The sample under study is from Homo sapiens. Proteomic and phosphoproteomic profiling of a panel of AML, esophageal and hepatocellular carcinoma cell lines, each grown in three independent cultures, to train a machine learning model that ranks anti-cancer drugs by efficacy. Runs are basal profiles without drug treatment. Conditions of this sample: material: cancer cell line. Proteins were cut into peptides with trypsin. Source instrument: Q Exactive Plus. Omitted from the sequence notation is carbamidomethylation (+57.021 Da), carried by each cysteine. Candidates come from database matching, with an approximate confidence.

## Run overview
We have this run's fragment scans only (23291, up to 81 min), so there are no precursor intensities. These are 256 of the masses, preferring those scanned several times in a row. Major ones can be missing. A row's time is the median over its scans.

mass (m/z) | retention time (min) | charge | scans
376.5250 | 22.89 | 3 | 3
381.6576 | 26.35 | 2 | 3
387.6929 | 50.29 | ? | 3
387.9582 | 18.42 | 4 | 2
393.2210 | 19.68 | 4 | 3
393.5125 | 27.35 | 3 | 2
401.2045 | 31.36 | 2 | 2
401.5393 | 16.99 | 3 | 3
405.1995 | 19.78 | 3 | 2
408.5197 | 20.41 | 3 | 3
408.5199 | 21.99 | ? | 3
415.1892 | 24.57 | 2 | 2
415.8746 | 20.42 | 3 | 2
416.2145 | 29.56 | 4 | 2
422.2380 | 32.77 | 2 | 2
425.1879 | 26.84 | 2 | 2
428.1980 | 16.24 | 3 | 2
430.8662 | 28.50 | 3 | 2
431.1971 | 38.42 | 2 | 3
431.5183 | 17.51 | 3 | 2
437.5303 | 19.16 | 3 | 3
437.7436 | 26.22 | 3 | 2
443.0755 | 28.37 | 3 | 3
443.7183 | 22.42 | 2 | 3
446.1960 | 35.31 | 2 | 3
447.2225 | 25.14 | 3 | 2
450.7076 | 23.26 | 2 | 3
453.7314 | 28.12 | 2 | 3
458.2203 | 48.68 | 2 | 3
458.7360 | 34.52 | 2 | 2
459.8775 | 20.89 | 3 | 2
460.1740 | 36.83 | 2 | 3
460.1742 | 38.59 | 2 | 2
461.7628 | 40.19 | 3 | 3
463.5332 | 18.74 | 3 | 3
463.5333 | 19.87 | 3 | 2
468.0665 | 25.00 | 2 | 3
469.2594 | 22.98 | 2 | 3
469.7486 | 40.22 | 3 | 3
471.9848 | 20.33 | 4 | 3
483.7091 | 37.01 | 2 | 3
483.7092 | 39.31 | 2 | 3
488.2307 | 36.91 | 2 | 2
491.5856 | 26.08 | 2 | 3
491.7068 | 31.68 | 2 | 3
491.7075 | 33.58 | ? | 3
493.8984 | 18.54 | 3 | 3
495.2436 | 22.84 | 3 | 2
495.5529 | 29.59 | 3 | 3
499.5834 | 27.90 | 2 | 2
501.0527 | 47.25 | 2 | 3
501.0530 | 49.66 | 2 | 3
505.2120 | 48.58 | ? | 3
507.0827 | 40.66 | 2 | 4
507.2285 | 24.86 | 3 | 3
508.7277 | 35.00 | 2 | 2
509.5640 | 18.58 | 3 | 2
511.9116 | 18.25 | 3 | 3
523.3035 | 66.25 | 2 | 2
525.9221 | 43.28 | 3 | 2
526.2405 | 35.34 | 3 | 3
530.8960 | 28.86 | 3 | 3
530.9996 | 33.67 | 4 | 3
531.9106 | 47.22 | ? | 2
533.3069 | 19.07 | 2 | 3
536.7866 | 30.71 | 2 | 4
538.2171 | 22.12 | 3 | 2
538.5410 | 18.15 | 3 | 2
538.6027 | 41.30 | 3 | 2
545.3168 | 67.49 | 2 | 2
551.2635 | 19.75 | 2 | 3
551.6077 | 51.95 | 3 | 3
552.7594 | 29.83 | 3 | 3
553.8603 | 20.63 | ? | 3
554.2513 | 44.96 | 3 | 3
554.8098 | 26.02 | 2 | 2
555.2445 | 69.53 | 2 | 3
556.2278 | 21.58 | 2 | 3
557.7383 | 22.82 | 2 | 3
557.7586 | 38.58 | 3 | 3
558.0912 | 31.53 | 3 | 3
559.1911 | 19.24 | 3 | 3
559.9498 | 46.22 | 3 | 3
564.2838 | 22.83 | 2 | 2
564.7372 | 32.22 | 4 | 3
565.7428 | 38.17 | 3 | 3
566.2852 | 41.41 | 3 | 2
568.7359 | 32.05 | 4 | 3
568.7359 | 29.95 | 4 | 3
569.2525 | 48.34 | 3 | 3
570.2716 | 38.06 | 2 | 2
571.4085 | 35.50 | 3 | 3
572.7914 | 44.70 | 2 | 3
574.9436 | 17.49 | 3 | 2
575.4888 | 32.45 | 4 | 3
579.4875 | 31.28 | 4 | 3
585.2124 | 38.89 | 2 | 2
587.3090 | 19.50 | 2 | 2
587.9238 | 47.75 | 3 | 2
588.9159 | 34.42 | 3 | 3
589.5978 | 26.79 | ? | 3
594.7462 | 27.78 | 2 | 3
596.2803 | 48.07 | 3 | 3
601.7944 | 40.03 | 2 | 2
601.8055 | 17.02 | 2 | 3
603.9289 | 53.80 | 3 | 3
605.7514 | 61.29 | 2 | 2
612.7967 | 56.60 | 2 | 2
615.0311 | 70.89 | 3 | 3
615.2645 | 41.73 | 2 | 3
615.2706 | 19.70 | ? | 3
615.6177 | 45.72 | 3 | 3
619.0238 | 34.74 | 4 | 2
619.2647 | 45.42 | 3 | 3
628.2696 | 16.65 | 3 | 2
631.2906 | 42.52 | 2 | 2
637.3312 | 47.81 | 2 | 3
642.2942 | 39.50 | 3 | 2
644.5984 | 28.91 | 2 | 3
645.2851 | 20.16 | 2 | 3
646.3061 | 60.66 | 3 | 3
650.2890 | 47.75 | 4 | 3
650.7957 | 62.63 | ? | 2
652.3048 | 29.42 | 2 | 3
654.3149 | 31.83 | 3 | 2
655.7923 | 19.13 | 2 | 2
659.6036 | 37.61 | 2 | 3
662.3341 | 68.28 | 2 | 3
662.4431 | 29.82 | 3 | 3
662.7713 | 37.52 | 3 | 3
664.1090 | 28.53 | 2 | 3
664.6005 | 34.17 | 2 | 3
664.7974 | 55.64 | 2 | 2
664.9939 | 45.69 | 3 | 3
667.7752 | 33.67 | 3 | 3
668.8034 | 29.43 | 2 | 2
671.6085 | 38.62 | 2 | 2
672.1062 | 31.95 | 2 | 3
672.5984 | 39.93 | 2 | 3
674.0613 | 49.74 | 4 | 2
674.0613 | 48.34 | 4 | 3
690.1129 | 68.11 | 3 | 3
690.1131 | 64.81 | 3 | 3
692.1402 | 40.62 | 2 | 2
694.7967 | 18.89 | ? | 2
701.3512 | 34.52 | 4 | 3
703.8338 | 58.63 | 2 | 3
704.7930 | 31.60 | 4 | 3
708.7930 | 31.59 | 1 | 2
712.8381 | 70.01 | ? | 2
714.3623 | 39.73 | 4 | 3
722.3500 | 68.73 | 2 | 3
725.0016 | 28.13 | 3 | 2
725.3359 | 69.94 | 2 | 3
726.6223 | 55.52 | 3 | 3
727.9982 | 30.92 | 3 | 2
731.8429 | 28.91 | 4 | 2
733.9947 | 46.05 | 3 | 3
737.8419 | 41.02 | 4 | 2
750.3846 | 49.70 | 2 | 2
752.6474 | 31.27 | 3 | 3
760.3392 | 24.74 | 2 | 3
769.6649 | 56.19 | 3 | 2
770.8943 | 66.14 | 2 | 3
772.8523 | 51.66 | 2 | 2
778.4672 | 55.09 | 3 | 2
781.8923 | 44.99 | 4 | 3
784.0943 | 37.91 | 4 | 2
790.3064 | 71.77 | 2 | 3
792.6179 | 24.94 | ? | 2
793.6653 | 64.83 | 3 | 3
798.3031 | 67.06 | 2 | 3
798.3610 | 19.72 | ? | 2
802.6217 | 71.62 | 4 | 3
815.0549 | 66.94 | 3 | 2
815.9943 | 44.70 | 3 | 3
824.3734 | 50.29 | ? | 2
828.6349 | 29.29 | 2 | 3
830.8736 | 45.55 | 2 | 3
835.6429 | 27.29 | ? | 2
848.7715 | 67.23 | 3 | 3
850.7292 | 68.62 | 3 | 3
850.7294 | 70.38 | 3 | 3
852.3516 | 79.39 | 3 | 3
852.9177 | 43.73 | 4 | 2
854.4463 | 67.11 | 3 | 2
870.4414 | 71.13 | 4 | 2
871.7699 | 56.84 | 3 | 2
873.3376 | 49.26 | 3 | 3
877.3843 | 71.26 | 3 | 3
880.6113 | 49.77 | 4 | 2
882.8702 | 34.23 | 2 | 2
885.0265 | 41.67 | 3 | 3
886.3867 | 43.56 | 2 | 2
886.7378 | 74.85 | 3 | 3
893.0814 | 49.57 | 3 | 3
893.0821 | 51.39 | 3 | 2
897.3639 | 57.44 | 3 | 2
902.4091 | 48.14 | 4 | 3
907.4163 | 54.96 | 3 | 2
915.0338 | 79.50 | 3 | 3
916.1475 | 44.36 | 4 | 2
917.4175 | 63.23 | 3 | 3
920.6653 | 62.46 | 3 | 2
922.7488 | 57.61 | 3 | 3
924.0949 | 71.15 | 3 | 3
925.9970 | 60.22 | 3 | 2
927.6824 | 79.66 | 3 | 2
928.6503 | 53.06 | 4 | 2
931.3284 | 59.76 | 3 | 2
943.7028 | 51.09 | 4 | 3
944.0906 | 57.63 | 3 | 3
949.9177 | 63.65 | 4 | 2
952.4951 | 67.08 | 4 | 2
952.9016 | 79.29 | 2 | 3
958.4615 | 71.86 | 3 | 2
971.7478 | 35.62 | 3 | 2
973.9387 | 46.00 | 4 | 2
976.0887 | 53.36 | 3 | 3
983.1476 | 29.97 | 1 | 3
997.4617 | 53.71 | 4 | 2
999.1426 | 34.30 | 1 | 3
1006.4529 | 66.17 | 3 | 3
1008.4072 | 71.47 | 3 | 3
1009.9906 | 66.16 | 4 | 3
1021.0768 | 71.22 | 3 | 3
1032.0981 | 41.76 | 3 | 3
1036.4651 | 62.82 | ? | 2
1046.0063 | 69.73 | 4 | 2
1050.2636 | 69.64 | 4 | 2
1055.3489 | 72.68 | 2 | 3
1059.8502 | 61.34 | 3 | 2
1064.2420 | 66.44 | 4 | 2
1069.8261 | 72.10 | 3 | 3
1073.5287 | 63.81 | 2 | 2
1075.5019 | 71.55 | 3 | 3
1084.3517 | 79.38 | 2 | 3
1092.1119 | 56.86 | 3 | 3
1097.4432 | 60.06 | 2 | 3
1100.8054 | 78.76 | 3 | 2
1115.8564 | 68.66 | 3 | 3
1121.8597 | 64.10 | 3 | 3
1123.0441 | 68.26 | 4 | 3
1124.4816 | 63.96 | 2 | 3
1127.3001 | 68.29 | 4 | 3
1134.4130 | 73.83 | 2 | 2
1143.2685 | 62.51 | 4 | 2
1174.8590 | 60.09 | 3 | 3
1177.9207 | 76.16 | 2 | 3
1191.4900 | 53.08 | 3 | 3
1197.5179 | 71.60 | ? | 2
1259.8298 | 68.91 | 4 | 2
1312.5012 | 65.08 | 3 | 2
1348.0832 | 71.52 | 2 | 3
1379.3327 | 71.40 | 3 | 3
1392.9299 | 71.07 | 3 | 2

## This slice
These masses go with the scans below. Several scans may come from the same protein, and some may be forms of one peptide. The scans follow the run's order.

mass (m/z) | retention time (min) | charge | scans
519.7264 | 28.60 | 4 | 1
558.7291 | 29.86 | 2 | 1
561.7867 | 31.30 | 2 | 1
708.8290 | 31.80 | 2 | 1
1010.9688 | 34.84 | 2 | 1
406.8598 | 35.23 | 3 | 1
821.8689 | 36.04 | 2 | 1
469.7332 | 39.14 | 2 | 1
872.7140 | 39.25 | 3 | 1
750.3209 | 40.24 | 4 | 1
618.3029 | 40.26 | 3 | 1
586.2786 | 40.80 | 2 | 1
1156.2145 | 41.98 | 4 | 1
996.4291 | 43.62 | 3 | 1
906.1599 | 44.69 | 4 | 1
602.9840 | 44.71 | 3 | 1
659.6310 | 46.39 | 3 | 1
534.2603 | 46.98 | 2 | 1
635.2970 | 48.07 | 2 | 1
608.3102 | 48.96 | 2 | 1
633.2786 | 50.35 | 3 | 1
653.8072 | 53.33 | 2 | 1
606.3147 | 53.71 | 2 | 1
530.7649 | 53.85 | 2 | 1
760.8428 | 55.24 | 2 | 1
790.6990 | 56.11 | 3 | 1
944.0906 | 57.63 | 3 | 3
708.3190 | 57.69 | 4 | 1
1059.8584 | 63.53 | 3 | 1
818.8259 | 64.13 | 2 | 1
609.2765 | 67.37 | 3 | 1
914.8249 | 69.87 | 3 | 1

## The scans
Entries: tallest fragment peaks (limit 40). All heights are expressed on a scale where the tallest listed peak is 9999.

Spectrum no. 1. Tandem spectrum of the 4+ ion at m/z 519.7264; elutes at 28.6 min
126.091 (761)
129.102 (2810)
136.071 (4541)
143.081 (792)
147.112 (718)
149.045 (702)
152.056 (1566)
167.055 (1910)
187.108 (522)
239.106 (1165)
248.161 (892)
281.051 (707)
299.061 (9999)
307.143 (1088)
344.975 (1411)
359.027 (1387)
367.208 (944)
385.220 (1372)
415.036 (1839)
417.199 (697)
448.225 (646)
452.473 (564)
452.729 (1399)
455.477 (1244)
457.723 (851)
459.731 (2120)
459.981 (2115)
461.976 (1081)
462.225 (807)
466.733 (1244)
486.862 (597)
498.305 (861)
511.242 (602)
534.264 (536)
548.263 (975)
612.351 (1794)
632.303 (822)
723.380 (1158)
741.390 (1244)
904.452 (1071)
Ions assigned: 129.102 y_1-18, 147.112 y_1, 248.161 y_2, 367.208 y_3-18, 385.220 y_3, 452.729 y_7(2+), 498.305 y_4, 612.351 y_5, 723.380 y_6-18, 741.390 y_6, 904.452 y_7
Assignment: TS(+79.97)S(+79.97)KHKEDVYENLHTK, 45% / T(+79.97)S(+79.97)SKHKEDVYENLHTK, 25% / T(+79.97)SS(+79.97)KHKEDVYENLHTK, 20%
Too few site-determining ions to place the modification firmly.

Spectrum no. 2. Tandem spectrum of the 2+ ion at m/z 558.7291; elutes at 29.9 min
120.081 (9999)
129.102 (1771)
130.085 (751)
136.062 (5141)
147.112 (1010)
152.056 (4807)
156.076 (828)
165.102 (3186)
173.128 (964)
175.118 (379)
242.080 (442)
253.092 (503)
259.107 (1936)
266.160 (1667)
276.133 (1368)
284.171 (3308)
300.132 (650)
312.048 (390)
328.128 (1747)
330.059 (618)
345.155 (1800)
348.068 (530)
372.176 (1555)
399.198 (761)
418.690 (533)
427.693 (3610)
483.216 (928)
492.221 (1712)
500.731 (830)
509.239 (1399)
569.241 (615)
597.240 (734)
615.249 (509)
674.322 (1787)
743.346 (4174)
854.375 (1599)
Ions assigned: 120.081 immonium F, 129.102 y_1-18, 130.085 y_1-17, 147.112 y_1, 253.092 int DH, 259.107 b_2-17, 266.160 y_2-18, 276.133 b_2, 284.171 y_2, 345.155 b_3-98, 372.176 y_6-98(2+), 399.198 y_3, 492.221 b_4-98, 509.239 y_4-18, 674.322 y_5, 743.346 y_6-98
Assignment: FQS(+79.97)FQDHK, 99%

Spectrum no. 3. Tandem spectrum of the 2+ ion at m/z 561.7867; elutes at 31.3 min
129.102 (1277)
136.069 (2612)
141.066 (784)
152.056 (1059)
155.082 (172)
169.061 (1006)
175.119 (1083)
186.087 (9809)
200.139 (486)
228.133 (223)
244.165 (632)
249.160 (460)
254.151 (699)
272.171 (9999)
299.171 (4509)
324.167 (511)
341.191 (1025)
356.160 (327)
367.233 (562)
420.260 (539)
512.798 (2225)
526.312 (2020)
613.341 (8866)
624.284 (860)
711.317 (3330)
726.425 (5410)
Ions assigned: none
Assignment: none found

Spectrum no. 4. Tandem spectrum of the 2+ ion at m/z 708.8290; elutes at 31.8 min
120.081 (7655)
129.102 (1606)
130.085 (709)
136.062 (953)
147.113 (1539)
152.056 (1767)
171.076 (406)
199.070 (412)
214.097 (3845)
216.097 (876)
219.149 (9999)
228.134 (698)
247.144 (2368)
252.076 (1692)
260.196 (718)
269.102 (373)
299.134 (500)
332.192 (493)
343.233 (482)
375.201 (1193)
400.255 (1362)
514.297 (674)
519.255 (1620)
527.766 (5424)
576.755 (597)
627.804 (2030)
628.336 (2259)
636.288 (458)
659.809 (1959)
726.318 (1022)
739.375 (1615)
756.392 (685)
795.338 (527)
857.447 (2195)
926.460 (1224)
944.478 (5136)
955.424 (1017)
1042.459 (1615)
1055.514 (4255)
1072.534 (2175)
Ions assigned: 120.081 immonium F, 129.102 y_1-18, 130.085 y_1-17, 147.113 y_1, 216.097 int QS, 219.149 a_2, 228.134 int VQ, 247.144 b_2, 260.196 y_2, 343.233 y_3-98, 375.201 b_3, 400.255 y_4-98, 514.297 y_5-98, 576.755 y_10-18(2+), 628.336 y_6-98, 726.318 y_6, 756.392 y_7-98, 857.447 y_8-98, 944.478 y_9-98, 955.424 y_8, 1042.459 y_9, 1072.534 y_10-98
Assignment: FVQSTQNNGT(+79.97)LK, 99%

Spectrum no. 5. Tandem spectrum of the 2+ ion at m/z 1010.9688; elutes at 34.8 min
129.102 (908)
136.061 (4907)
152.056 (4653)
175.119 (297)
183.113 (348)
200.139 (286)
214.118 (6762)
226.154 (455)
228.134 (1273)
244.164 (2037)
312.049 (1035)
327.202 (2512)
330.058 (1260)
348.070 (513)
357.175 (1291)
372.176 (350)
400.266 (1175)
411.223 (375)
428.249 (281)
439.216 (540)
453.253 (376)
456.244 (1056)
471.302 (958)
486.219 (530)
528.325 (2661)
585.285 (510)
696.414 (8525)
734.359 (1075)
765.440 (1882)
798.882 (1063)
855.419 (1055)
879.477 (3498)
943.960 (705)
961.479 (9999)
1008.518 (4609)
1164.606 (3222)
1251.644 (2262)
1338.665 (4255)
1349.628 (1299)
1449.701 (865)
Ions assigned: 129.102 y_1-18, 200.139 int NL-28, 214.118 b_2, 226.154 y_2-18, 228.134 int NL, 244.164 y_2, 327.202 b_3, 357.175 int NLE, 372.176 int LEE, 400.266 y_3, 428.249 a_4, 439.216 b_4-17, 453.253 int PAGAR, 456.244 b_4, 471.302 y_4, 486.219 int NLEE, 528.325 y_5, 585.285 b_5, 696.414 y_7, 734.359 y_15-98(2+), 765.440 y_8-98, 798.882 y_16-98(2+), 855.419 y_17-98(2+), 879.477 y_9-98, 1008.518 y_10-98, 1164.606 y_12-98, 1251.644 y_13-98, 1338.665 y_14-98, 1349.628 y_13
Assignment: VNLEESSGVENS(+79.97)PAGARPK, 99%

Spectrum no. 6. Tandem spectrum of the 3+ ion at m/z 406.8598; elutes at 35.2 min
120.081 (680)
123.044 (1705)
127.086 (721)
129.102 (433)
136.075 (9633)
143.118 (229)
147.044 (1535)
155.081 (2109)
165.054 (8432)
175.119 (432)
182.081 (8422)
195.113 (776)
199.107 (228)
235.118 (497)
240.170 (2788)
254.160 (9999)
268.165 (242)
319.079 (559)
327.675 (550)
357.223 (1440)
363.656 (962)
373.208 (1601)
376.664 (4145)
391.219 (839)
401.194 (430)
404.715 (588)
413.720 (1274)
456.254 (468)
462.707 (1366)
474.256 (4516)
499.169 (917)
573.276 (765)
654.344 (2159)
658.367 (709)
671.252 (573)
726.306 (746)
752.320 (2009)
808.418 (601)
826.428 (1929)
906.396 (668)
Ions assigned: none
Assignment: unassigned

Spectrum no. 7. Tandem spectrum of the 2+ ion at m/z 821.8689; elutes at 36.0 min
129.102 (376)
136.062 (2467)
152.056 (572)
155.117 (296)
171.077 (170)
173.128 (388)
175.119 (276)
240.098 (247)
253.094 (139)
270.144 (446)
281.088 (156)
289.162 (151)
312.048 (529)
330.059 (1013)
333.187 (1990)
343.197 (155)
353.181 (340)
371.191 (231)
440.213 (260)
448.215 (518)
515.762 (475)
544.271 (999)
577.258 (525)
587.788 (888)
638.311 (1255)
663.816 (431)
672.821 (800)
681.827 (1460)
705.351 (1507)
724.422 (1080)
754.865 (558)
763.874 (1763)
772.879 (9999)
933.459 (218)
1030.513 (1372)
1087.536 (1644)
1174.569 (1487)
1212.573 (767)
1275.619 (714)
Ions assigned: 175.119 y_1, 253.094 a_2, 270.144 b_3-98, 281.088 b_2, 333.187 y_3, 371.191 b_4-98, 448.215 y_4, 515.762 y_9(2+), 544.271 y_10(2+), 577.258 y_5, 587.788 y_11(2+), 638.311 y_12(2+), 672.821 y_13-18(2+), 681.827 y_13(2+), 705.351 y_6, 772.879 precursor-98(2+), 933.459 y_8, 1030.513 y_9, 1087.536 y_10, 1174.569 y_11, 1212.573 b_12-98, 1275.619 y_12
Assignment: S(+79.97)ISTSGPLDKEDTGR, 65% / SIS(+79.97)TSGPLDKEDTGR, 35%
Too few site-determining ions to place the modification firmly.

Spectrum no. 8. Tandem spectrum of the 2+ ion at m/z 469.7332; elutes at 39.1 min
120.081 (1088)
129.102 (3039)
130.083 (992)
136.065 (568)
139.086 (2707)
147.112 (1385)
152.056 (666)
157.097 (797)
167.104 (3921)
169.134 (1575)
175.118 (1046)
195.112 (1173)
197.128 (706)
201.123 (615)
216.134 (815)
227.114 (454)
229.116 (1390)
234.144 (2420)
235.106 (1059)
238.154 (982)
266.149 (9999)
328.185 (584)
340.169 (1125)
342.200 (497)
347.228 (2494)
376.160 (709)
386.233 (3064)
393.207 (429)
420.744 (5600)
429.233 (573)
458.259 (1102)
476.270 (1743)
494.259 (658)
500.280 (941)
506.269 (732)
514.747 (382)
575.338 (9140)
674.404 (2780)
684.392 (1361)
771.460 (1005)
Ions assigned: 129.102 y_1-18, 147.112 y_1, 169.134 int PV-28, 197.128 int PV, 201.123 int LS, 216.134 y_2-18, 229.116 int VE, 234.144 y_2, 266.149 b_3-98, 328.185 int VVE, 342.200 int VEL, 347.228 y_3, 386.233 y_7(2+), 420.744 precursor-98(2+), 429.233 int VELS, 458.259 y_4-18, 476.270 y_4, 494.259 b_5-98, 575.338 y_5, 674.404 y_6, 771.460 y_7
Assignment: S(+79.97)PVVELSK, 99%

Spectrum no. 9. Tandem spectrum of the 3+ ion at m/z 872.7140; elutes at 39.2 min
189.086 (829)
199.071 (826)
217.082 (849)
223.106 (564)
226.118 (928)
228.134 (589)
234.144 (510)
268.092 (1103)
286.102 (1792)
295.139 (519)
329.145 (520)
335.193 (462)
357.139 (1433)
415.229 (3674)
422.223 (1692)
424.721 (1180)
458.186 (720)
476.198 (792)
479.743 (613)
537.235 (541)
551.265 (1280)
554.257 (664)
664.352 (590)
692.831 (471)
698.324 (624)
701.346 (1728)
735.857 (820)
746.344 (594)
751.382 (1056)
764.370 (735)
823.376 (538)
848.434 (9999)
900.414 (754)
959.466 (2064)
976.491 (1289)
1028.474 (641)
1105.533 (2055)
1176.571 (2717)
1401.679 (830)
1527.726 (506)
Ions assigned: 189.086 a_2, 199.071 b_2-18, 217.082 b_2, 226.118 int PQ, 234.144 y_2, 286.102 b_3-18, 329.145 int QAE, 335.193 y_3, 357.139 b_4-18, 422.223 y_4, 424.721 y_8(2+), 458.186 b_5-18, 476.198 b_5, 479.743 y_9-18(2+), 551.265 y_5, 554.257 int PQAEQ, 664.352 y_6, 692.831 y_13-17(2+), 701.346 y_13(2+), 735.857 y_14-98(2+), 751.382 y_7, 764.370 y_15-98(2+), 848.434 y_8, 959.466 y_9-17, 976.491 y_9, 1105.533 y_10, 1176.571 y_11, 1401.679 y_13, 1527.726 y_15-98
Assignment: DTSATSQSVNGS(+79.97)PQAEQPSLESTSK, 95%

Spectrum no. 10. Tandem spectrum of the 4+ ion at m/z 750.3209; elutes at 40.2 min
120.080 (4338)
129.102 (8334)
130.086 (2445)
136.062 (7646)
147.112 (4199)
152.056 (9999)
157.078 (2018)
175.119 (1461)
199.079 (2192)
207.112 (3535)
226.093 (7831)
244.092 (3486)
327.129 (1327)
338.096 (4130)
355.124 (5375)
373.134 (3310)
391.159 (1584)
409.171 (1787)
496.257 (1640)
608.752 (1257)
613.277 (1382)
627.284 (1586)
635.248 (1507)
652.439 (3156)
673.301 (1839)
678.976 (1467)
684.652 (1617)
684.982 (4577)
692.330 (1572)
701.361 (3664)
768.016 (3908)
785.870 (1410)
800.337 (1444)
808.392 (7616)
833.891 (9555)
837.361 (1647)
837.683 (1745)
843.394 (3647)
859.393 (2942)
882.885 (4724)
Ions assigned: 120.080 immonium F, 129.102 y_1-18, 130.086 y_1-17, 147.112 y_1, 244.092 b_2, 355.124 b_3-18, 373.134 b_3, 496.257 y_4, 608.752 b_11-18(2+), 613.277 y_10(2+), 800.337 y_21(3+), 808.392 y_7, 833.891 y_15-98(2+), 882.885 y_15(2+)
Assignment: ENEVQSSHHGEPPSEEHLS(+79.97)PQSFAMK, 85% / something else, 15%

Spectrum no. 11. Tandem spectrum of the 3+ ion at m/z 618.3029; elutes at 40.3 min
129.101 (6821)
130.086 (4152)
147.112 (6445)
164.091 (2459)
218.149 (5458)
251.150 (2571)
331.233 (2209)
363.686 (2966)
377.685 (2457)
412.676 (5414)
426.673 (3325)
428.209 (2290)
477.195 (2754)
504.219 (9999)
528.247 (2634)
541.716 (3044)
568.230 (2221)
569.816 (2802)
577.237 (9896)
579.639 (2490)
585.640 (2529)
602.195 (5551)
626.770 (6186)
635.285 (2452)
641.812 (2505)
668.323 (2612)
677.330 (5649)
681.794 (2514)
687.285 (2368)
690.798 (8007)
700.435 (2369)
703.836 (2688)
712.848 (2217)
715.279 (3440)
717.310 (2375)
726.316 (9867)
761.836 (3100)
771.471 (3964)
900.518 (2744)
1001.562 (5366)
Ions assigned: 129.101 y_1-18, 130.086 y_1-17, 147.112 y_1, 218.149 y_2, 251.150 int IH, 331.233 y_3, 377.685 b_6-98(2+), 426.673 b_6(2+), 428.209 b_7-98(2+), 477.195 b_7(2+), 504.219 b_4-98, 528.247 b_9-98(2+), 541.716 b_8(2+), 568.230 b_9-18(2+), 569.816 y_11(2+), 577.237 b_9(2+), 585.640 precursor-98(3+), 602.195 b_4, 626.770 b_10(2+), 641.812 b_11-98(2+), 677.330 b_12-98(2+), 681.794 b_11-18(2+), 687.285 a_5, 690.798 b_11(2+), 700.435 y_7, 712.848 b_13-98(2+), 715.279 b_5, 717.310 b_12-18(2+), 726.316 b_12(2+), 761.836 b_13(2+), 771.471 y_8, 900.518 y_9, 1001.562 y_10
Assignment: YRS(+79.97)DIHTEAVQAALAK, 99%

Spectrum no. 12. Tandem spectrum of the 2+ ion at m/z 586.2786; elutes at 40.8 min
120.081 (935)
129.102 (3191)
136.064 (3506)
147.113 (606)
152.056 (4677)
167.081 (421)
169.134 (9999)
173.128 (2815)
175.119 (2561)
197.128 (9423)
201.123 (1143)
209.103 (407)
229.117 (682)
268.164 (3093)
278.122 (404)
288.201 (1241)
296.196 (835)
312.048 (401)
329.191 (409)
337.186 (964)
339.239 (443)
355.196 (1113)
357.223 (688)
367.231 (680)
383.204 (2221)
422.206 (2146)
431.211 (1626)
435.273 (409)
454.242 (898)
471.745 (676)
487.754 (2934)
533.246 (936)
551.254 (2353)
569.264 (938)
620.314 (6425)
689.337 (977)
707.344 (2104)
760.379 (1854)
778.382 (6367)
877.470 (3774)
Ions assigned: 169.134 a_2, 197.128 b_2, 209.103 int AH, 229.117 y_2-17, 268.164 int PVA, 296.196 b_3, 339.239 a_4, 367.231 b_4, 383.204 y_3, 454.242 y_4, 471.745 b_10-98(2+), 487.754 y_10-98(2+), 620.314 y_6-18, 707.344 y_7-98, 778.382 y_8-98
Assignment: VPVAS(+79.97)PSAHNI, 60% / VPVASPS(+79.97)AHNI, 40%
Too few site-determining ions to place the modification firmly.

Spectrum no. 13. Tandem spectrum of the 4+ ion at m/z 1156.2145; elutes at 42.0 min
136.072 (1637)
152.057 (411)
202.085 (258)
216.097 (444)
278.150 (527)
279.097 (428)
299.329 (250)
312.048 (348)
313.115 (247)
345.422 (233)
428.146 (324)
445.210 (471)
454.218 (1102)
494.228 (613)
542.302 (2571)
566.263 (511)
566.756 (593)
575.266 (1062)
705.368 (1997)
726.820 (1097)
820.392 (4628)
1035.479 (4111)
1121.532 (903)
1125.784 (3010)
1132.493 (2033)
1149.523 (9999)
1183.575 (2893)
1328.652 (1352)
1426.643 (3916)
Ions assigned: 216.097 int QS, 278.150 y_2, 279.097 int YD, 445.210 b_8-18(2+), 454.218 b_8(2+), 494.228 y_4, 542.302 b_5, 566.263 b_10-18(2+), 566.756 b_10-17(2+), 575.266 b_10(2+), 705.368 b_6, 820.392 b_7, 1035.479 b_9, 1121.532 a_10, 1132.493 b_10-17, 1149.523 b_10
Assignment: RQSGLYDSQNPPTVNNCAQDRES(+79.97)PDGSYTEEQS(+79.97)QESEMK, 15% / RQSGLYDSQNPPTVNNCAQDRES(+79.97)PDGS(+79.97)YTEEQSQESEMK, 10% / RQSGLYDSQNPPTVNNCAQDRES(+79.97)PDGSY(+79.97)TEEQSQESEMK, 5% / RQSGLYDSQNPPTVNNCAQDRES(+79.97)PDGSYT(+79.97)EEQSQESEMK, 5% / something else, 65%
Too few site-determining ions to place the modification firmly.

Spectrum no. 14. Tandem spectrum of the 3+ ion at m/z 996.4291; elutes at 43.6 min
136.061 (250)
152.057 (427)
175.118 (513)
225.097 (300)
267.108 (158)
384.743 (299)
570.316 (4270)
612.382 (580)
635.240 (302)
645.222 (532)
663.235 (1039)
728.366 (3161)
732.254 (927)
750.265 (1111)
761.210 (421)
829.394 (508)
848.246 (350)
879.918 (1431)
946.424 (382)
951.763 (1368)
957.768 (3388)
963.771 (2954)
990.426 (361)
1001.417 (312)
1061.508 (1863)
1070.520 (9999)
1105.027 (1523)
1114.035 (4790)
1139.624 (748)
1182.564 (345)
Ions assigned: 175.118 y_1, 225.097 int HS, 267.108 int EH, 384.743 y_6(2+), 570.316 y_10(2+), 612.382 y_5, 663.235 b_6-98, 728.366 y_13(2+), 750.265 b_7-98, 761.210 b_6, 829.394 y_15(2+), 848.246 b_7, 879.918 y_16(2+), 963.771 precursor-98(3+), 990.426 precursor-18(3+), 1061.508 y_20-18(2+), 1070.520 y_20(2+), 1105.027 y_21-18(2+), 1114.035 y_21(2+), 1139.624 y_10, 1182.564 y_22(2+)
Assignment: (-17.03)-QS(+79.97)SEEHSPNGLTSDNSDGQGERPLNLR, 45% / (-17.03)-QSS(+79.97)EEHSPNGLTSDNSDGQGERPLNLR, 45%
Too few site-determining ions to place the modification firmly.

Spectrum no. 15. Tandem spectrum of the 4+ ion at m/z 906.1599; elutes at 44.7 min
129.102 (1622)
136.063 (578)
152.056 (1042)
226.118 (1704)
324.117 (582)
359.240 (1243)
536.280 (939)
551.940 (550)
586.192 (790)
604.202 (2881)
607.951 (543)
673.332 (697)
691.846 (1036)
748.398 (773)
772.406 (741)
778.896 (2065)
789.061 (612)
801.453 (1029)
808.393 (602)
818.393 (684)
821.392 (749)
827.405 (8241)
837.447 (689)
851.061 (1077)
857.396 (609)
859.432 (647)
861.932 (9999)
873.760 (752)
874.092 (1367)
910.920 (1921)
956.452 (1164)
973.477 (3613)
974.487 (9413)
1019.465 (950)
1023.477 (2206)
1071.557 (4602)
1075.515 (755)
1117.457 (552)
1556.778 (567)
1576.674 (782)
Ions assigned: 226.118 int QP, 359.240 y_3, 536.280 y_9(2+), 604.202 int PGSCSD, 673.332 b_6, 772.406 b_7, 778.896 y_13(2+), 837.447 y_7, 859.432 b_8, 861.932 y_15-98(2+), 910.920 y_15(2+), 956.452 b_9-17, 973.477 b_9, 1023.477 y_17(2+), 1071.557 y_9, 1075.515 y_19-98(2+), 1556.778 y_13, 1576.674 b_15
Assignment: KTQPSMVSNPGSCSDPQPS(+79.97)PEMKPHSYLDAIR, 90%

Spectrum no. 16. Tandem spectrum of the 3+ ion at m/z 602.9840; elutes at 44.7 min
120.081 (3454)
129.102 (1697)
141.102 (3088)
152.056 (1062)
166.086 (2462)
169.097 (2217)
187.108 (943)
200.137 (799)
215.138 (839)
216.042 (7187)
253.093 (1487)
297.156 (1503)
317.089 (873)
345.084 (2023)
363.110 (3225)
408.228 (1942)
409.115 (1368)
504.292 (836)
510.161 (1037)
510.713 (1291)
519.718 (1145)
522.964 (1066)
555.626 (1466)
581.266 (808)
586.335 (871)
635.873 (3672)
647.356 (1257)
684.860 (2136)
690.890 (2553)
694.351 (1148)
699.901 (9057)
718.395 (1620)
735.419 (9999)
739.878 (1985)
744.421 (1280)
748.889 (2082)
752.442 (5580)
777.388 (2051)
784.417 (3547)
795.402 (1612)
Ions assigned: 141.102 int AP-28, 169.097 int AP, 215.138 y_2, 297.156 int PAQ, 555.626 y_15(3+), 586.335 y_11-98(2+), 635.873 y_12-98(2+), 684.860 y_12(2+), 699.901 y_13-98(2+), 735.419 y_7-17, 739.878 y_13-18(2+), 748.889 y_13(2+), 752.442 y_7, 784.417 y_14(2+)
Assignment: AAPAQVRPPS(+79.97)PGNIRPV, 90%

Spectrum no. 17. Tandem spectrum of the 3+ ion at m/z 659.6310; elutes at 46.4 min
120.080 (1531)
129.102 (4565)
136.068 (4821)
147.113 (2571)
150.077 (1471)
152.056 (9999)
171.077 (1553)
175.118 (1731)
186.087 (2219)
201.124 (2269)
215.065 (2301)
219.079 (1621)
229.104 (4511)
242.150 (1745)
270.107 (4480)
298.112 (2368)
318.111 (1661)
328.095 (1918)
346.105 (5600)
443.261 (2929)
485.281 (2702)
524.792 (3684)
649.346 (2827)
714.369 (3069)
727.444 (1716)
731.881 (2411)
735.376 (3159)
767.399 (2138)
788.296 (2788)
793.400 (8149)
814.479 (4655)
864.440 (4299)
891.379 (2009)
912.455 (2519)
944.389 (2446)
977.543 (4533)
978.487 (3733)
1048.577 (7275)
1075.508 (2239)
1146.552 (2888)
Ions assigned: 129.102 y_1-18, 147.113 y_1, 215.065 b_2, 318.111 a_3, 328.095 b_3-18, 346.105 b_3, 443.261 y_4-98, 524.792 y_10-98(2+), 727.444 y_7-98, 731.881 y_14-98(2+), 767.399 y_15-98(2+), 814.479 y_8-98, 912.455 y_8, 977.543 y_9-98, 1048.577 y_10-98, 1075.508 y_9, 1146.552 y_10
Assignment: (+42.01)-GDMANNSVAYSGVKNS(+79.97)LK, 99%

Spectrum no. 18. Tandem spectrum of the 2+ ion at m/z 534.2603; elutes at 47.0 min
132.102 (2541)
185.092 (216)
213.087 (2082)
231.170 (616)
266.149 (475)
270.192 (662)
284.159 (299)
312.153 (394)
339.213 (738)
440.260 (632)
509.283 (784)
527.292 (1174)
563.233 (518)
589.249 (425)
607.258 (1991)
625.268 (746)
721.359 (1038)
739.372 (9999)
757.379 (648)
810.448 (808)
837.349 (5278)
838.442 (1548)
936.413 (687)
Ions assigned: 132.102 y_1, 185.092 int SP, 213.087 int PD, 231.170 y_2, 270.192 b_2, 312.153 int PDV, 339.213 b_3-98, 440.260 b_4-98, 527.292 b_5-98, 607.258 b_5-18, 625.268 b_5, 739.372 b_7-98, 837.349 b_7, 838.442 b_8-98, 936.413 b_8
Assignment: RLS(+79.97)TSPDVI, 80% / RLSTS(+79.97)PDVI, 15% / RLST(+79.97)SPDVI, 5%
Too few site-determining ions to place the modification firmly.

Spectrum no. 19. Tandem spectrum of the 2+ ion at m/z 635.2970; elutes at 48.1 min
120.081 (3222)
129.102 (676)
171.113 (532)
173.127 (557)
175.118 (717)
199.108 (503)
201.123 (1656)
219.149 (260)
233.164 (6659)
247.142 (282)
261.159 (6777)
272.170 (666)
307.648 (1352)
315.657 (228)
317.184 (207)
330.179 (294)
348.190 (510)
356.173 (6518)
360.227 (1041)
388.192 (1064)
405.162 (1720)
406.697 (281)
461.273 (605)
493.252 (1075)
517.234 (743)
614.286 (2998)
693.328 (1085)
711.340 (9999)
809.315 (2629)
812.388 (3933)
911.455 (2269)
Ions assigned: 120.081 immonium F, 171.113 int TP-28, 173.127 int VT-28, 175.118 y_1, 199.108 int TP, 201.123 int VT, 219.149 int FV-28, 233.164 a_2, 247.142 int FV, 261.159 b_2, 307.648 y_6-98(2+), 330.179 int FVT-18, 348.190 int FVT, 356.173 y_7-98(2+), 360.227 b_3, 388.192 y_4-98, 405.162 y_7(2+), 406.697 y_8-98(2+), 461.273 b_4, 517.234 y_5-98, 614.286 y_6-98, 711.340 y_7-98, 809.315 y_7, 812.388 y_8-98, 911.455 y_9-98
Assignment: LFVTPPEGSS(+79.97)R, 50% / LFVTPPEGS(+79.97)SR, 45%
Too few site-determining ions to place the modification firmly.

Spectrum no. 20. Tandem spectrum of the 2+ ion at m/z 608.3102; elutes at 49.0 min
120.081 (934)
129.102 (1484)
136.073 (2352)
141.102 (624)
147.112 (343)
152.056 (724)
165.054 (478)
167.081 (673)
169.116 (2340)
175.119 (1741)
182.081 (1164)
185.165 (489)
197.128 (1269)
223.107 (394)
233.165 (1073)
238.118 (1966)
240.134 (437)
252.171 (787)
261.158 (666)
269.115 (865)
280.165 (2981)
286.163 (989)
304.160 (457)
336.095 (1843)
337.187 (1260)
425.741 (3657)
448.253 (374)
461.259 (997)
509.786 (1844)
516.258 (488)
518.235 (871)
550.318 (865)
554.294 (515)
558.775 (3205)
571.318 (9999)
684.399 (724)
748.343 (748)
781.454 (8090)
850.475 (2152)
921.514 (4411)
Ions assigned: 175.119 y_1, 197.128 b_2, 286.163 y_5(2+), 304.160 y_2, 336.095 int PAS(+79.97), 337.187 b_4-98, 425.741 y_8-98(2+), 461.259 y_9-98(2+), 509.786 y_10-98(2+), 554.294 y_5-17, 558.775 y_10(2+), 571.318 y_5, 684.399 y_6, 781.454 y_7, 850.475 y_8-98, 921.514 y_9-98
Assignment: VPAS(+79.97)PLPGLER, 99%

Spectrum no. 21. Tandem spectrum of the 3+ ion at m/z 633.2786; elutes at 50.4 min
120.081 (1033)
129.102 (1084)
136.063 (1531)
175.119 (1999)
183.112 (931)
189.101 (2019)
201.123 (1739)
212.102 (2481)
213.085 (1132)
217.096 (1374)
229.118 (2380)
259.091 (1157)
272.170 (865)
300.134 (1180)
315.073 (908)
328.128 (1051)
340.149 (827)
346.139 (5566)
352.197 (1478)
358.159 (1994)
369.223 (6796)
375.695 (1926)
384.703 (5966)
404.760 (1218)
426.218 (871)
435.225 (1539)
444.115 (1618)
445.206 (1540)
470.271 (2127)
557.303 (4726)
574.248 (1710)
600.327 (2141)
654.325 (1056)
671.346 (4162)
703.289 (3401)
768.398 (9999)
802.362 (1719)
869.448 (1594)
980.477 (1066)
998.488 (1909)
Ions assigned: 120.081 immonium F, 175.119 y_1, 201.123 int EV-28, 212.102 int PN, 217.096 b_2-98, 229.118 int EV, 259.091 int EE, 272.170 y_2, 315.073 b_2, 340.149 int EVE-18, 346.139 b_3-98, 352.197 y_3-17, 358.159 int EVE, 369.223 y_3, 375.695 y_7-18(2+), 384.703 y_7(2+), 426.218 y_8-18(2+), 435.225 y_8(2+), 444.115 b_3, 445.206 b_4-98, 470.271 y_4, 557.303 y_5, 574.248 b_5-98, 654.325 y_6-17, 671.346 y_6, 703.289 b_6-98, 768.398 y_7, 802.362 b_7-98, 869.448 y_8, 980.477 y_9-18, 998.488 y_9
Assignment: S(+79.97)FEVEEVETPNSTPPR, 99%

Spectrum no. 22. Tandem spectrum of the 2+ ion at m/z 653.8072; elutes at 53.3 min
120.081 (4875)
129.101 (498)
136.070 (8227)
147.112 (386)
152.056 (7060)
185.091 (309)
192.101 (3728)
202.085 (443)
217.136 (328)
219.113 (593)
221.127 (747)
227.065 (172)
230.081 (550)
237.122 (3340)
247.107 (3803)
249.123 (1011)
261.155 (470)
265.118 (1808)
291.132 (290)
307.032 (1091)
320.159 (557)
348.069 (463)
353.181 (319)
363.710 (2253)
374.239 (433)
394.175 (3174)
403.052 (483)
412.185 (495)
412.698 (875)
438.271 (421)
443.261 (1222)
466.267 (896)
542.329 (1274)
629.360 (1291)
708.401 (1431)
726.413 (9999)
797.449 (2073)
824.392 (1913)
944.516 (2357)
Ions assigned: 120.081 immonium F, 129.101 y_1-18, 147.112 y_1, 185.091 int PS, 219.113 int FA, 221.127 int TF-28, 237.122 a_2, 247.107 b_2-18, 249.123 int TF, 261.155 y_2, 265.118 b_2, 320.159 int TFA, 363.710 y_7-98(2+), 374.239 y_3, 394.175 b_3-18, 412.185 b_3, 412.698 y_7(2+), 443.261 y_4-98, 542.329 y_5-98, 629.360 y_6-98, 726.413 y_7-98, 797.449 y_8-98, 824.392 y_7, 944.516 y_9-98
Assignment: YTFAPSVS(+79.97)LNK, 95%

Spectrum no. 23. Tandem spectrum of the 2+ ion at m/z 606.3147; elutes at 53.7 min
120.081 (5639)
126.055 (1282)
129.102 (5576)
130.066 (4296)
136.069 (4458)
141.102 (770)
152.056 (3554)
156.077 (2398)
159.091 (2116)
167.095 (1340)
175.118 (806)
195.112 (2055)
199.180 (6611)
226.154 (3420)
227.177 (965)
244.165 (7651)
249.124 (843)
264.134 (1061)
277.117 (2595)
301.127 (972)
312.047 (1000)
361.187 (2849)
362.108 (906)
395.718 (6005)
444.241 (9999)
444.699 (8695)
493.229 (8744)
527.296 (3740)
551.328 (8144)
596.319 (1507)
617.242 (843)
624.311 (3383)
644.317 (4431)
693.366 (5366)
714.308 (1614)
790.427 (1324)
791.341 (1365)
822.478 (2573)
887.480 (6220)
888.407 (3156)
Ions assigned: 129.102 y_1-18, 159.091 immonium W, 195.112 int PP, 199.180 a_2, 226.154 y_2-18, 227.177 b_2, 244.165 y_2, 362.108 int PPS(+79.97), 395.718 y_7-98(2+), 444.241 y_8-98(2+), 444.699 y_7(2+), 493.229 y_8(2+), 527.296 y_4, 596.319 y_5-98, 693.366 y_6-98, 790.427 y_7-98, 791.341 y_6, 887.480 y_8-98, 888.407 y_7
Assignment: ILPPPS(+79.97)PWPK, 99%

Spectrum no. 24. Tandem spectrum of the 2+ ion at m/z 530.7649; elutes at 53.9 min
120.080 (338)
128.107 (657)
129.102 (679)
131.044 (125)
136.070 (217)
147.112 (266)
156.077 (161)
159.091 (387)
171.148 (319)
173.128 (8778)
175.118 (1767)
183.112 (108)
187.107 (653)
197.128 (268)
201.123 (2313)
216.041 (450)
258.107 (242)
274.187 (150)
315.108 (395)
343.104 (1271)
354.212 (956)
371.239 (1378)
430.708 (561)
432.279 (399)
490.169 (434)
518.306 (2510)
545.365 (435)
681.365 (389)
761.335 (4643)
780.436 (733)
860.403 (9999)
Ions assigned: 120.080 immonium F, 173.128 a_2, 175.118 y_1, 183.112 b_2-18, 197.128 int PV, 201.123 b_2, 216.041 immonium Y(ph), 274.187 y_2, 315.108 int VY(+79.97)-28, 343.104 int VY(+79.97), 354.212 y_3-17, 371.239 y_3, 430.708 y_6(2+), 490.169 int VY(+79.97)F, 518.306 y_4, 761.335 y_5, 860.403 y_6
Assignment: TVVY(+79.97)FPVR, 99%

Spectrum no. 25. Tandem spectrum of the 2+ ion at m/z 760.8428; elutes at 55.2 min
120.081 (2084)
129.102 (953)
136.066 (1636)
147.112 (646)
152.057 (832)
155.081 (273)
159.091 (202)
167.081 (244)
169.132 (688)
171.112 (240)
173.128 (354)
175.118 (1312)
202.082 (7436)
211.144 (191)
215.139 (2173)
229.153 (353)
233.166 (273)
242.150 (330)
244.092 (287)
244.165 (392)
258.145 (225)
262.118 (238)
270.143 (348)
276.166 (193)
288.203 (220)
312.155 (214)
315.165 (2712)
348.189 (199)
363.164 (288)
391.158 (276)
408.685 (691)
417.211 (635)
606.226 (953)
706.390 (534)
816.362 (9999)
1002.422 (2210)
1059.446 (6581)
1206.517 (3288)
Ions assigned: 120.081 immonium F, 175.118 y_1, 202.082 b_2, 211.144 int PL, 244.092 int GGE, 262.118 int FGG, 276.166 y_2, 315.165 b_3, 391.158 int FGGE, 408.685 y_6(2+), 606.226 y_4, 816.362 y_6, 1002.422 y_8, 1059.446 y_9, 1206.517 y_10
Assignment: SNLFGGEPLSY(+79.97)TR, 98%

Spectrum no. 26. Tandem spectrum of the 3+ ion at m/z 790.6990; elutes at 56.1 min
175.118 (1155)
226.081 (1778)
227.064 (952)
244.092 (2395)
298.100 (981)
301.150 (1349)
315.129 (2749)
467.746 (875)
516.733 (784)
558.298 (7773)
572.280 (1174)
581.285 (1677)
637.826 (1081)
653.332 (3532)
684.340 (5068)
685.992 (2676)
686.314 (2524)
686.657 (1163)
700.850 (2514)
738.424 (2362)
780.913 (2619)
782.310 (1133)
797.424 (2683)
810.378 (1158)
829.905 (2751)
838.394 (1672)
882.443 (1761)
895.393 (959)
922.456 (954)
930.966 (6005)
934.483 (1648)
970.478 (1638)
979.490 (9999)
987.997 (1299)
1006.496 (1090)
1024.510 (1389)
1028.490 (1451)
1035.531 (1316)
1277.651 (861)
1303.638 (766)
Ions assigned: 175.118 y_1, 226.081 b_2-18, 227.064 b_2-17, 244.092 b_2, 298.100 b_3-17, 301.150 int GSGV, 315.129 b_3, 467.746 y_9-98(2+), 516.733 y_9(2+), 558.298 y_5, 684.340 y_7-98, 685.992 y_19(3+), 782.310 y_7, 797.424 y_8-98, 838.394 y_16(2+), 882.443 y_17-98(2+), 895.393 y_8, 930.966 y_18-98(2+), 934.483 y_9-98, 979.490 y_19-98(2+), 1028.490 y_19(2+), 1035.531 y_10-98, 1277.651 y_12-98
Assignment: QDAPPWGSGVELTHLGS(+79.97)PSAQR, 99%

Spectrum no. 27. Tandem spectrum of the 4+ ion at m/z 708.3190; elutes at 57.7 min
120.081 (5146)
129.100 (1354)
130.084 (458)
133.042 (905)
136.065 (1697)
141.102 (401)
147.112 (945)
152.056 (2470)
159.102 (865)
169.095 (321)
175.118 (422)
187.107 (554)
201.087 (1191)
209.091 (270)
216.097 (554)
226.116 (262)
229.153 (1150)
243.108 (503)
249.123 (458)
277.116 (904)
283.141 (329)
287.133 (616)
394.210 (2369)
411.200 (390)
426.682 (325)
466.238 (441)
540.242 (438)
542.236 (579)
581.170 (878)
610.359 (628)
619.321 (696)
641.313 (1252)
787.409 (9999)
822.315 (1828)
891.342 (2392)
Ions assigned: 120.081 immonium F, 129.100 y_1-18, 130.084 y_1-17, 133.042 immonium C(cam), 141.102 int PA-28, 147.112 y_1, 169.095 int PA, 187.107 int SV, 201.087 int AE, 216.097 int TN, 229.153 y_2-17, 243.108 int NQ, 249.123 int FE-28, 277.116 int FE, 283.141 int PAN, 287.133 int TNA, 394.210 y_7(2+), 411.200 int PANQ, 542.236 int PANQM, 581.170 b_4, 619.321 y_5, 787.409 y_7, 822.315 b_6, 891.342 b_7-18
Assignment: AY(+79.97)HEQLSVAEITNACFEPANQMVK, 90%

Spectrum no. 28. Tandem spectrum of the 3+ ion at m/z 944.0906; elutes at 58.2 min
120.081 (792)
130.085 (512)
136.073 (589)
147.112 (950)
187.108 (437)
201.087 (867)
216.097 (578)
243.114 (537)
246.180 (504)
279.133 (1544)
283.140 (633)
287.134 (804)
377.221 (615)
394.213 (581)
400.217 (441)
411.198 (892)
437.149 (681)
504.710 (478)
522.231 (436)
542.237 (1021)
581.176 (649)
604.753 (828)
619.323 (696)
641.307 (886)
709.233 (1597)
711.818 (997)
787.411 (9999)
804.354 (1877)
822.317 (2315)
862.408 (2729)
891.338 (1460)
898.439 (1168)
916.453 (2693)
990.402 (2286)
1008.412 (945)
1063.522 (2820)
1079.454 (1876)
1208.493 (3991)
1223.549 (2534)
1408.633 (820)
Same neutral mass as scan 27, in a different charge state and at about the same time. The peaks in common include that scan's b_4, b_6, y_1, y_5, y_7 and y_7(2+).
Ions assigned: 120.081 immonium F, 130.085 y_1-17, 136.073 immonium Y, 147.112 y_1, 187.108 int SV, 201.087 int AE, 216.097 int TN, 246.180 y_2, 283.140 int PAN, 287.134 int TNA, 377.221 y_3, 394.213 y_7(2+), 400.217 int ITNA, 411.198 int PANQ, 437.149 int CFE, 504.710 b_8(2+), 542.237 int PANQM, 581.176 b_4, 604.753 b_10(2+), 619.323 y_5, 641.307 int PANQMV, 709.233 b_5, 711.818 b_12(2+), 787.411 y_7, 804.354 b_14(2+), 822.317 b_6, 891.338 b_7-18, 898.439 y_8-18, 916.453 y_8, 990.402 b_8-18, 1008.412 b_8, 1063.522 y_9, 1079.454 b_9, 1208.493 b_10, 1223.549 y_10, 1408.633 y_12
Assignment: AY(+79.97)HEQLSVAEITNACFEPANQMVK, 99%

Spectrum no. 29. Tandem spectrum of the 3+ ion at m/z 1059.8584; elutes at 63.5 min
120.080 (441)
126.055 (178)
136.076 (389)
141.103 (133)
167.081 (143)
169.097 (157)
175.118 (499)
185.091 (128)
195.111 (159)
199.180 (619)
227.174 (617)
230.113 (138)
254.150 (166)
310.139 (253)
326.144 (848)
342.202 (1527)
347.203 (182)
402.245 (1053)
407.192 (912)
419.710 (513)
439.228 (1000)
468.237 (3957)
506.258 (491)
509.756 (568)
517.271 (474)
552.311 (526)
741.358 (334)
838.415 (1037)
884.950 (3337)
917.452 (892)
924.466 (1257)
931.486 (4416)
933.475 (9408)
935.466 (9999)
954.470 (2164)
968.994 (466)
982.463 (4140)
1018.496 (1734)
Ions assigned: 136.076 immonium Y, 141.103 int AP-28, 167.081 int PS-18, 169.097 int AP, 175.118 y_1, 185.091 int PS, 195.111 int PP, 199.180 a_2, 227.174 b_2, 230.113 int TQ, 310.139 int PPD, 326.144 int PNN, 342.202 b_3, 402.245 y_3, 407.192 int PPPD, 419.710 y_7(2+), 439.228 int PNNL, 468.237 y_8(2+), 506.258 int PPPDV, 509.756 y_9-98(2+), 517.271 y_4, 552.311 int PNNLL, 741.358 y_6, 838.415 y_7, 884.950 y_16-98(2+), 917.452 y_8-18, 933.475 y_17-98(2+), 935.466 y_8, 968.994 y_18-98(2+), 982.463 y_17(2+), 1018.496 y_9-98
Assignment: LLDYPNNLLSAPPPDVTQLT(+79.97)PPSHDLNR, 90%

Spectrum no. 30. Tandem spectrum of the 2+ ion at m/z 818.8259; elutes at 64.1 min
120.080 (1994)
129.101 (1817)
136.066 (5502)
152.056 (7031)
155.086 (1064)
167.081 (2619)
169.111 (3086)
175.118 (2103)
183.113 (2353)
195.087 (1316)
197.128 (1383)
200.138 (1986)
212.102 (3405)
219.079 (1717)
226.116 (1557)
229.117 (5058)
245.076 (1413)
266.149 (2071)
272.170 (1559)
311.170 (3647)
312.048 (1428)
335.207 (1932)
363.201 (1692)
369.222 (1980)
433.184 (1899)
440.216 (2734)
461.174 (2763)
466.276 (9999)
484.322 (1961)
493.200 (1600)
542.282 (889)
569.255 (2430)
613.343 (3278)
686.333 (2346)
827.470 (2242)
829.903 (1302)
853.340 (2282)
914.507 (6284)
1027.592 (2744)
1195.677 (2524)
Ions assigned: 175.118 y_1, 272.170 y_2, 369.222 y_3, 466.276 y_4
Assignment: RS(+79.97)HGTS(+79.97)PGACPPPR, 50% / RSHGT(+79.97)S(+79.97)PGACPPPR, 25% / RS(+79.97)HGT(+79.97)SPGACPPPR, 15%
Too few site-determining ions to place the modification firmly.

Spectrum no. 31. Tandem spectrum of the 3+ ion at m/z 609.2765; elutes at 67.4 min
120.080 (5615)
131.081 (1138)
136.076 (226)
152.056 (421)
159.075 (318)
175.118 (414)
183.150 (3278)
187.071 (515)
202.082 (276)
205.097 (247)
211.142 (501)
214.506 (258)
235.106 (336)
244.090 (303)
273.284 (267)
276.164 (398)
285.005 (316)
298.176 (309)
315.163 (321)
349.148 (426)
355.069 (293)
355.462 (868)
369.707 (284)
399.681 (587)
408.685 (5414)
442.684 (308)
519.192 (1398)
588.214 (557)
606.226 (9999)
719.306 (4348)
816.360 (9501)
Compared with scan 25, this peptide measures about 305.14 Da heavier. Shared peaks include scan 25's y_1, y_2, y_4, y_6 and y_6(2+).
Ions assigned: 120.080 immonium F, 131.081 a_2, 136.076 immonium Y, 159.075 b_2, 175.118 y_1, 183.150 int PL-28, 187.071 int GE, 202.082 int SN, 205.097 int FG, 211.142 int PL, 235.106 int FS, 244.090 int GGE, 276.164 y_2, 298.176 int PLS, 315.163 int SNL, 349.148 int FSN, 399.681 y_6-18(2+), 408.685 y_6(2+), 519.192 y_3, 588.214 y_4-18, 606.226 y_4, 719.306 y_5, 816.360 y_6
Assignment: SAFSNLFGGEPLSY(+79.97)TR, 90%

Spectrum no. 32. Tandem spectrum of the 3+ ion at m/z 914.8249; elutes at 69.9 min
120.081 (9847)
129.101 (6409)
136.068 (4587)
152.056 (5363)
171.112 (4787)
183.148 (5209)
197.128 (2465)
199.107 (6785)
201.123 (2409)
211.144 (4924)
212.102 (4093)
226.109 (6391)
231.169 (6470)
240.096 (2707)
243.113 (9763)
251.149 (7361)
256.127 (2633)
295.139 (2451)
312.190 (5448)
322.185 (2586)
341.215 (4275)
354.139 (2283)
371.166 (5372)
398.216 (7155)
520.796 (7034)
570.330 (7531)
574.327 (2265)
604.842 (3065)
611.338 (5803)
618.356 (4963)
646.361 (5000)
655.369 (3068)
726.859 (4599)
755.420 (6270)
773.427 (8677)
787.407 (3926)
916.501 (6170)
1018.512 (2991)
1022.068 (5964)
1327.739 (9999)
Ions assigned: 171.112 a_2, 199.107 b_2, 231.169 y_2, 312.190 b_3, 341.215 y_3-18, 371.166 int NQQ, 520.796 b_10(2+), 570.330 b_11(2+), 604.842 b_12-98(2+), 618.356 b_6-18, 655.369 b_13-98(2+), 755.420 b_7-18, 773.427 b_7, 916.501 b_18-98(2+)
Assignment: TPLPNLHPGLVS(+79.97)TPISPQLVNQQLV, 50% / TPLPNLHPGLVSTPIS(+79.97)PQLVNQQLV, 35% / TPLPNLHPGLVST(+79.97)PISPQLVNQQLV, 5%
Too few site-determining ions to place the modification firmly.

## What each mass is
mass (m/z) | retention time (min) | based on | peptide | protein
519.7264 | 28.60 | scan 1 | TS(+79.97)S(+79.97)KHKEDVYENLHTK (site uncertain) | PTPN6
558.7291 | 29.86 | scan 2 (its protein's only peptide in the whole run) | FQS(+79.97)FQDHK | FRG1 (rests on one peptide)
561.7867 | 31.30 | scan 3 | no label | -
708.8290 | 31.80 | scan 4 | FVQSTQNNGT(+79.97)LK | DOCK10
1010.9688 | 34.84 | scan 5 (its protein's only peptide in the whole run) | VNLEESSGVENS(+79.97)PAGARPK | SCFD1 (rests on one peptide)
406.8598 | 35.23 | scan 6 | no label | -
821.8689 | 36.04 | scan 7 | S(+79.97)ISTSGPLDKEDTGR (site uncertain) | DENND4A
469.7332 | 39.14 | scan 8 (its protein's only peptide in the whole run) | S(+79.97)PVVELSK | GRK2 (rests on one peptide)
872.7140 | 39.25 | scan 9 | DTSATSQSVNGS(+79.97)PQAEQPSLESTSK | ZC3HC1
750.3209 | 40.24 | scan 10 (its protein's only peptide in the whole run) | ENEVQSSHHGEPPSEEHLS(+79.97)PQSFAMK | XRN1 (rests on one peptide)
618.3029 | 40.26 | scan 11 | YRS(+79.97)DIHTEAVQAALAK | DIP2B
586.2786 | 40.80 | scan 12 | VPVAS(+79.97)PSAHNI (site uncertain) | MARK2
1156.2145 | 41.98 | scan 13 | RQSGLYDSQNPPTVNNCAQDRES(+79.97)PDGSYTEEQS(+79.97)QESEMK (only a guess) | FNBP1, if the peptide is right
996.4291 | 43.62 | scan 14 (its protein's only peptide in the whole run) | (-17.03)-QS(+79.97)SEEHSPNGLTSDNSDGQGERPLNLR (site uncertain) | NAB1 (rests on one peptide)
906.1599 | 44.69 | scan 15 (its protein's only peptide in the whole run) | KTQPSMVSNPGSCSDPQPS(+79.97)PEMKPHSYLDAIR | MKRN2 (rests on one peptide)
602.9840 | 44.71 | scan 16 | AAPAQVRPPS(+79.97)PGNIRPV | MAP7
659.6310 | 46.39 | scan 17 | (+42.01)-GDMANNSVAYSGVKNS(+79.97)LK | ATP2B1
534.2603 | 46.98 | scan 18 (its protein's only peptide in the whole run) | RLS(+79.97)TSPDVI (site uncertain) | UBE2J1 (rests on one peptide)
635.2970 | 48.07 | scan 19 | LFVTPPEGSS(+79.97)R (site uncertain) | MAP7
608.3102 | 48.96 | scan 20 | VPAS(+79.97)PLPGLER | MARK2
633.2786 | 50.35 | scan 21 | S(+79.97)FEVEEVETPNSTPPR | SEPTIN9
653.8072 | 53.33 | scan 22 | YTFAPSVS(+79.97)LNK | PDLIM7
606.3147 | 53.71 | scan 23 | ILPPPS(+79.97)PWPK | GGA2
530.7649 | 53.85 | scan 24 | TVVY(+79.97)FPVR | GSTP1
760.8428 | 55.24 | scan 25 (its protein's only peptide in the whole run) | SNLFGGEPLSY(+79.97)TR | TFRC (rests on one peptide)
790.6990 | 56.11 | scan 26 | QDAPPWGSGVELTHLGS(+79.97)PSAQR | PSD4
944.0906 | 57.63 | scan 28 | AY(+79.97)HEQLSVAEITNACFEPANQMVK | TUBA1B (or a close relative)
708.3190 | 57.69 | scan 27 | AY(+79.97)HEQLSVAEITNACFEPANQMVK | TUBA1B (or a close relative)
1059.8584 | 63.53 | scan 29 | LLDYPNNLLSAPPPDVTQLT(+79.97)PPSHDLNR | ANKRD17
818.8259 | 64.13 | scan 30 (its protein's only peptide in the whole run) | RS(+79.97)HGTS(+79.97)PGACPPPR (site uncertain) | PIK3R5 (rests on one peptide)
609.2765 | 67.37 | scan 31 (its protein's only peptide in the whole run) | SAFSNLFGGEPLSY(+79.97)TR | TFRC (rests on one peptide)
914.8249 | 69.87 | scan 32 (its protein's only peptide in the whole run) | TPLPNLHPGLVS(+79.97)TPISPQLVNQQLV (site uncertain) | SATB1 (rests on one peptide)

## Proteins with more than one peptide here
- Scans 12 and 20: 2 peptides of Serine/threonine-protein kinase MARK2 (MARK2, Q7KZI7). These scans cover residues 453-463 and 565-575 of its 788 residues.
- Scans 16 and 19: 2 peptides of Ensconsin (MAP7, Q14244). These scans cover residues 274-284 and 356-372 of its 749 residues.
- Scans 25 and 31: 2 peptides of Transferrin receptor protein 1 (TFRC, P02786). These scans cover residues 7-22 of its 760 residues.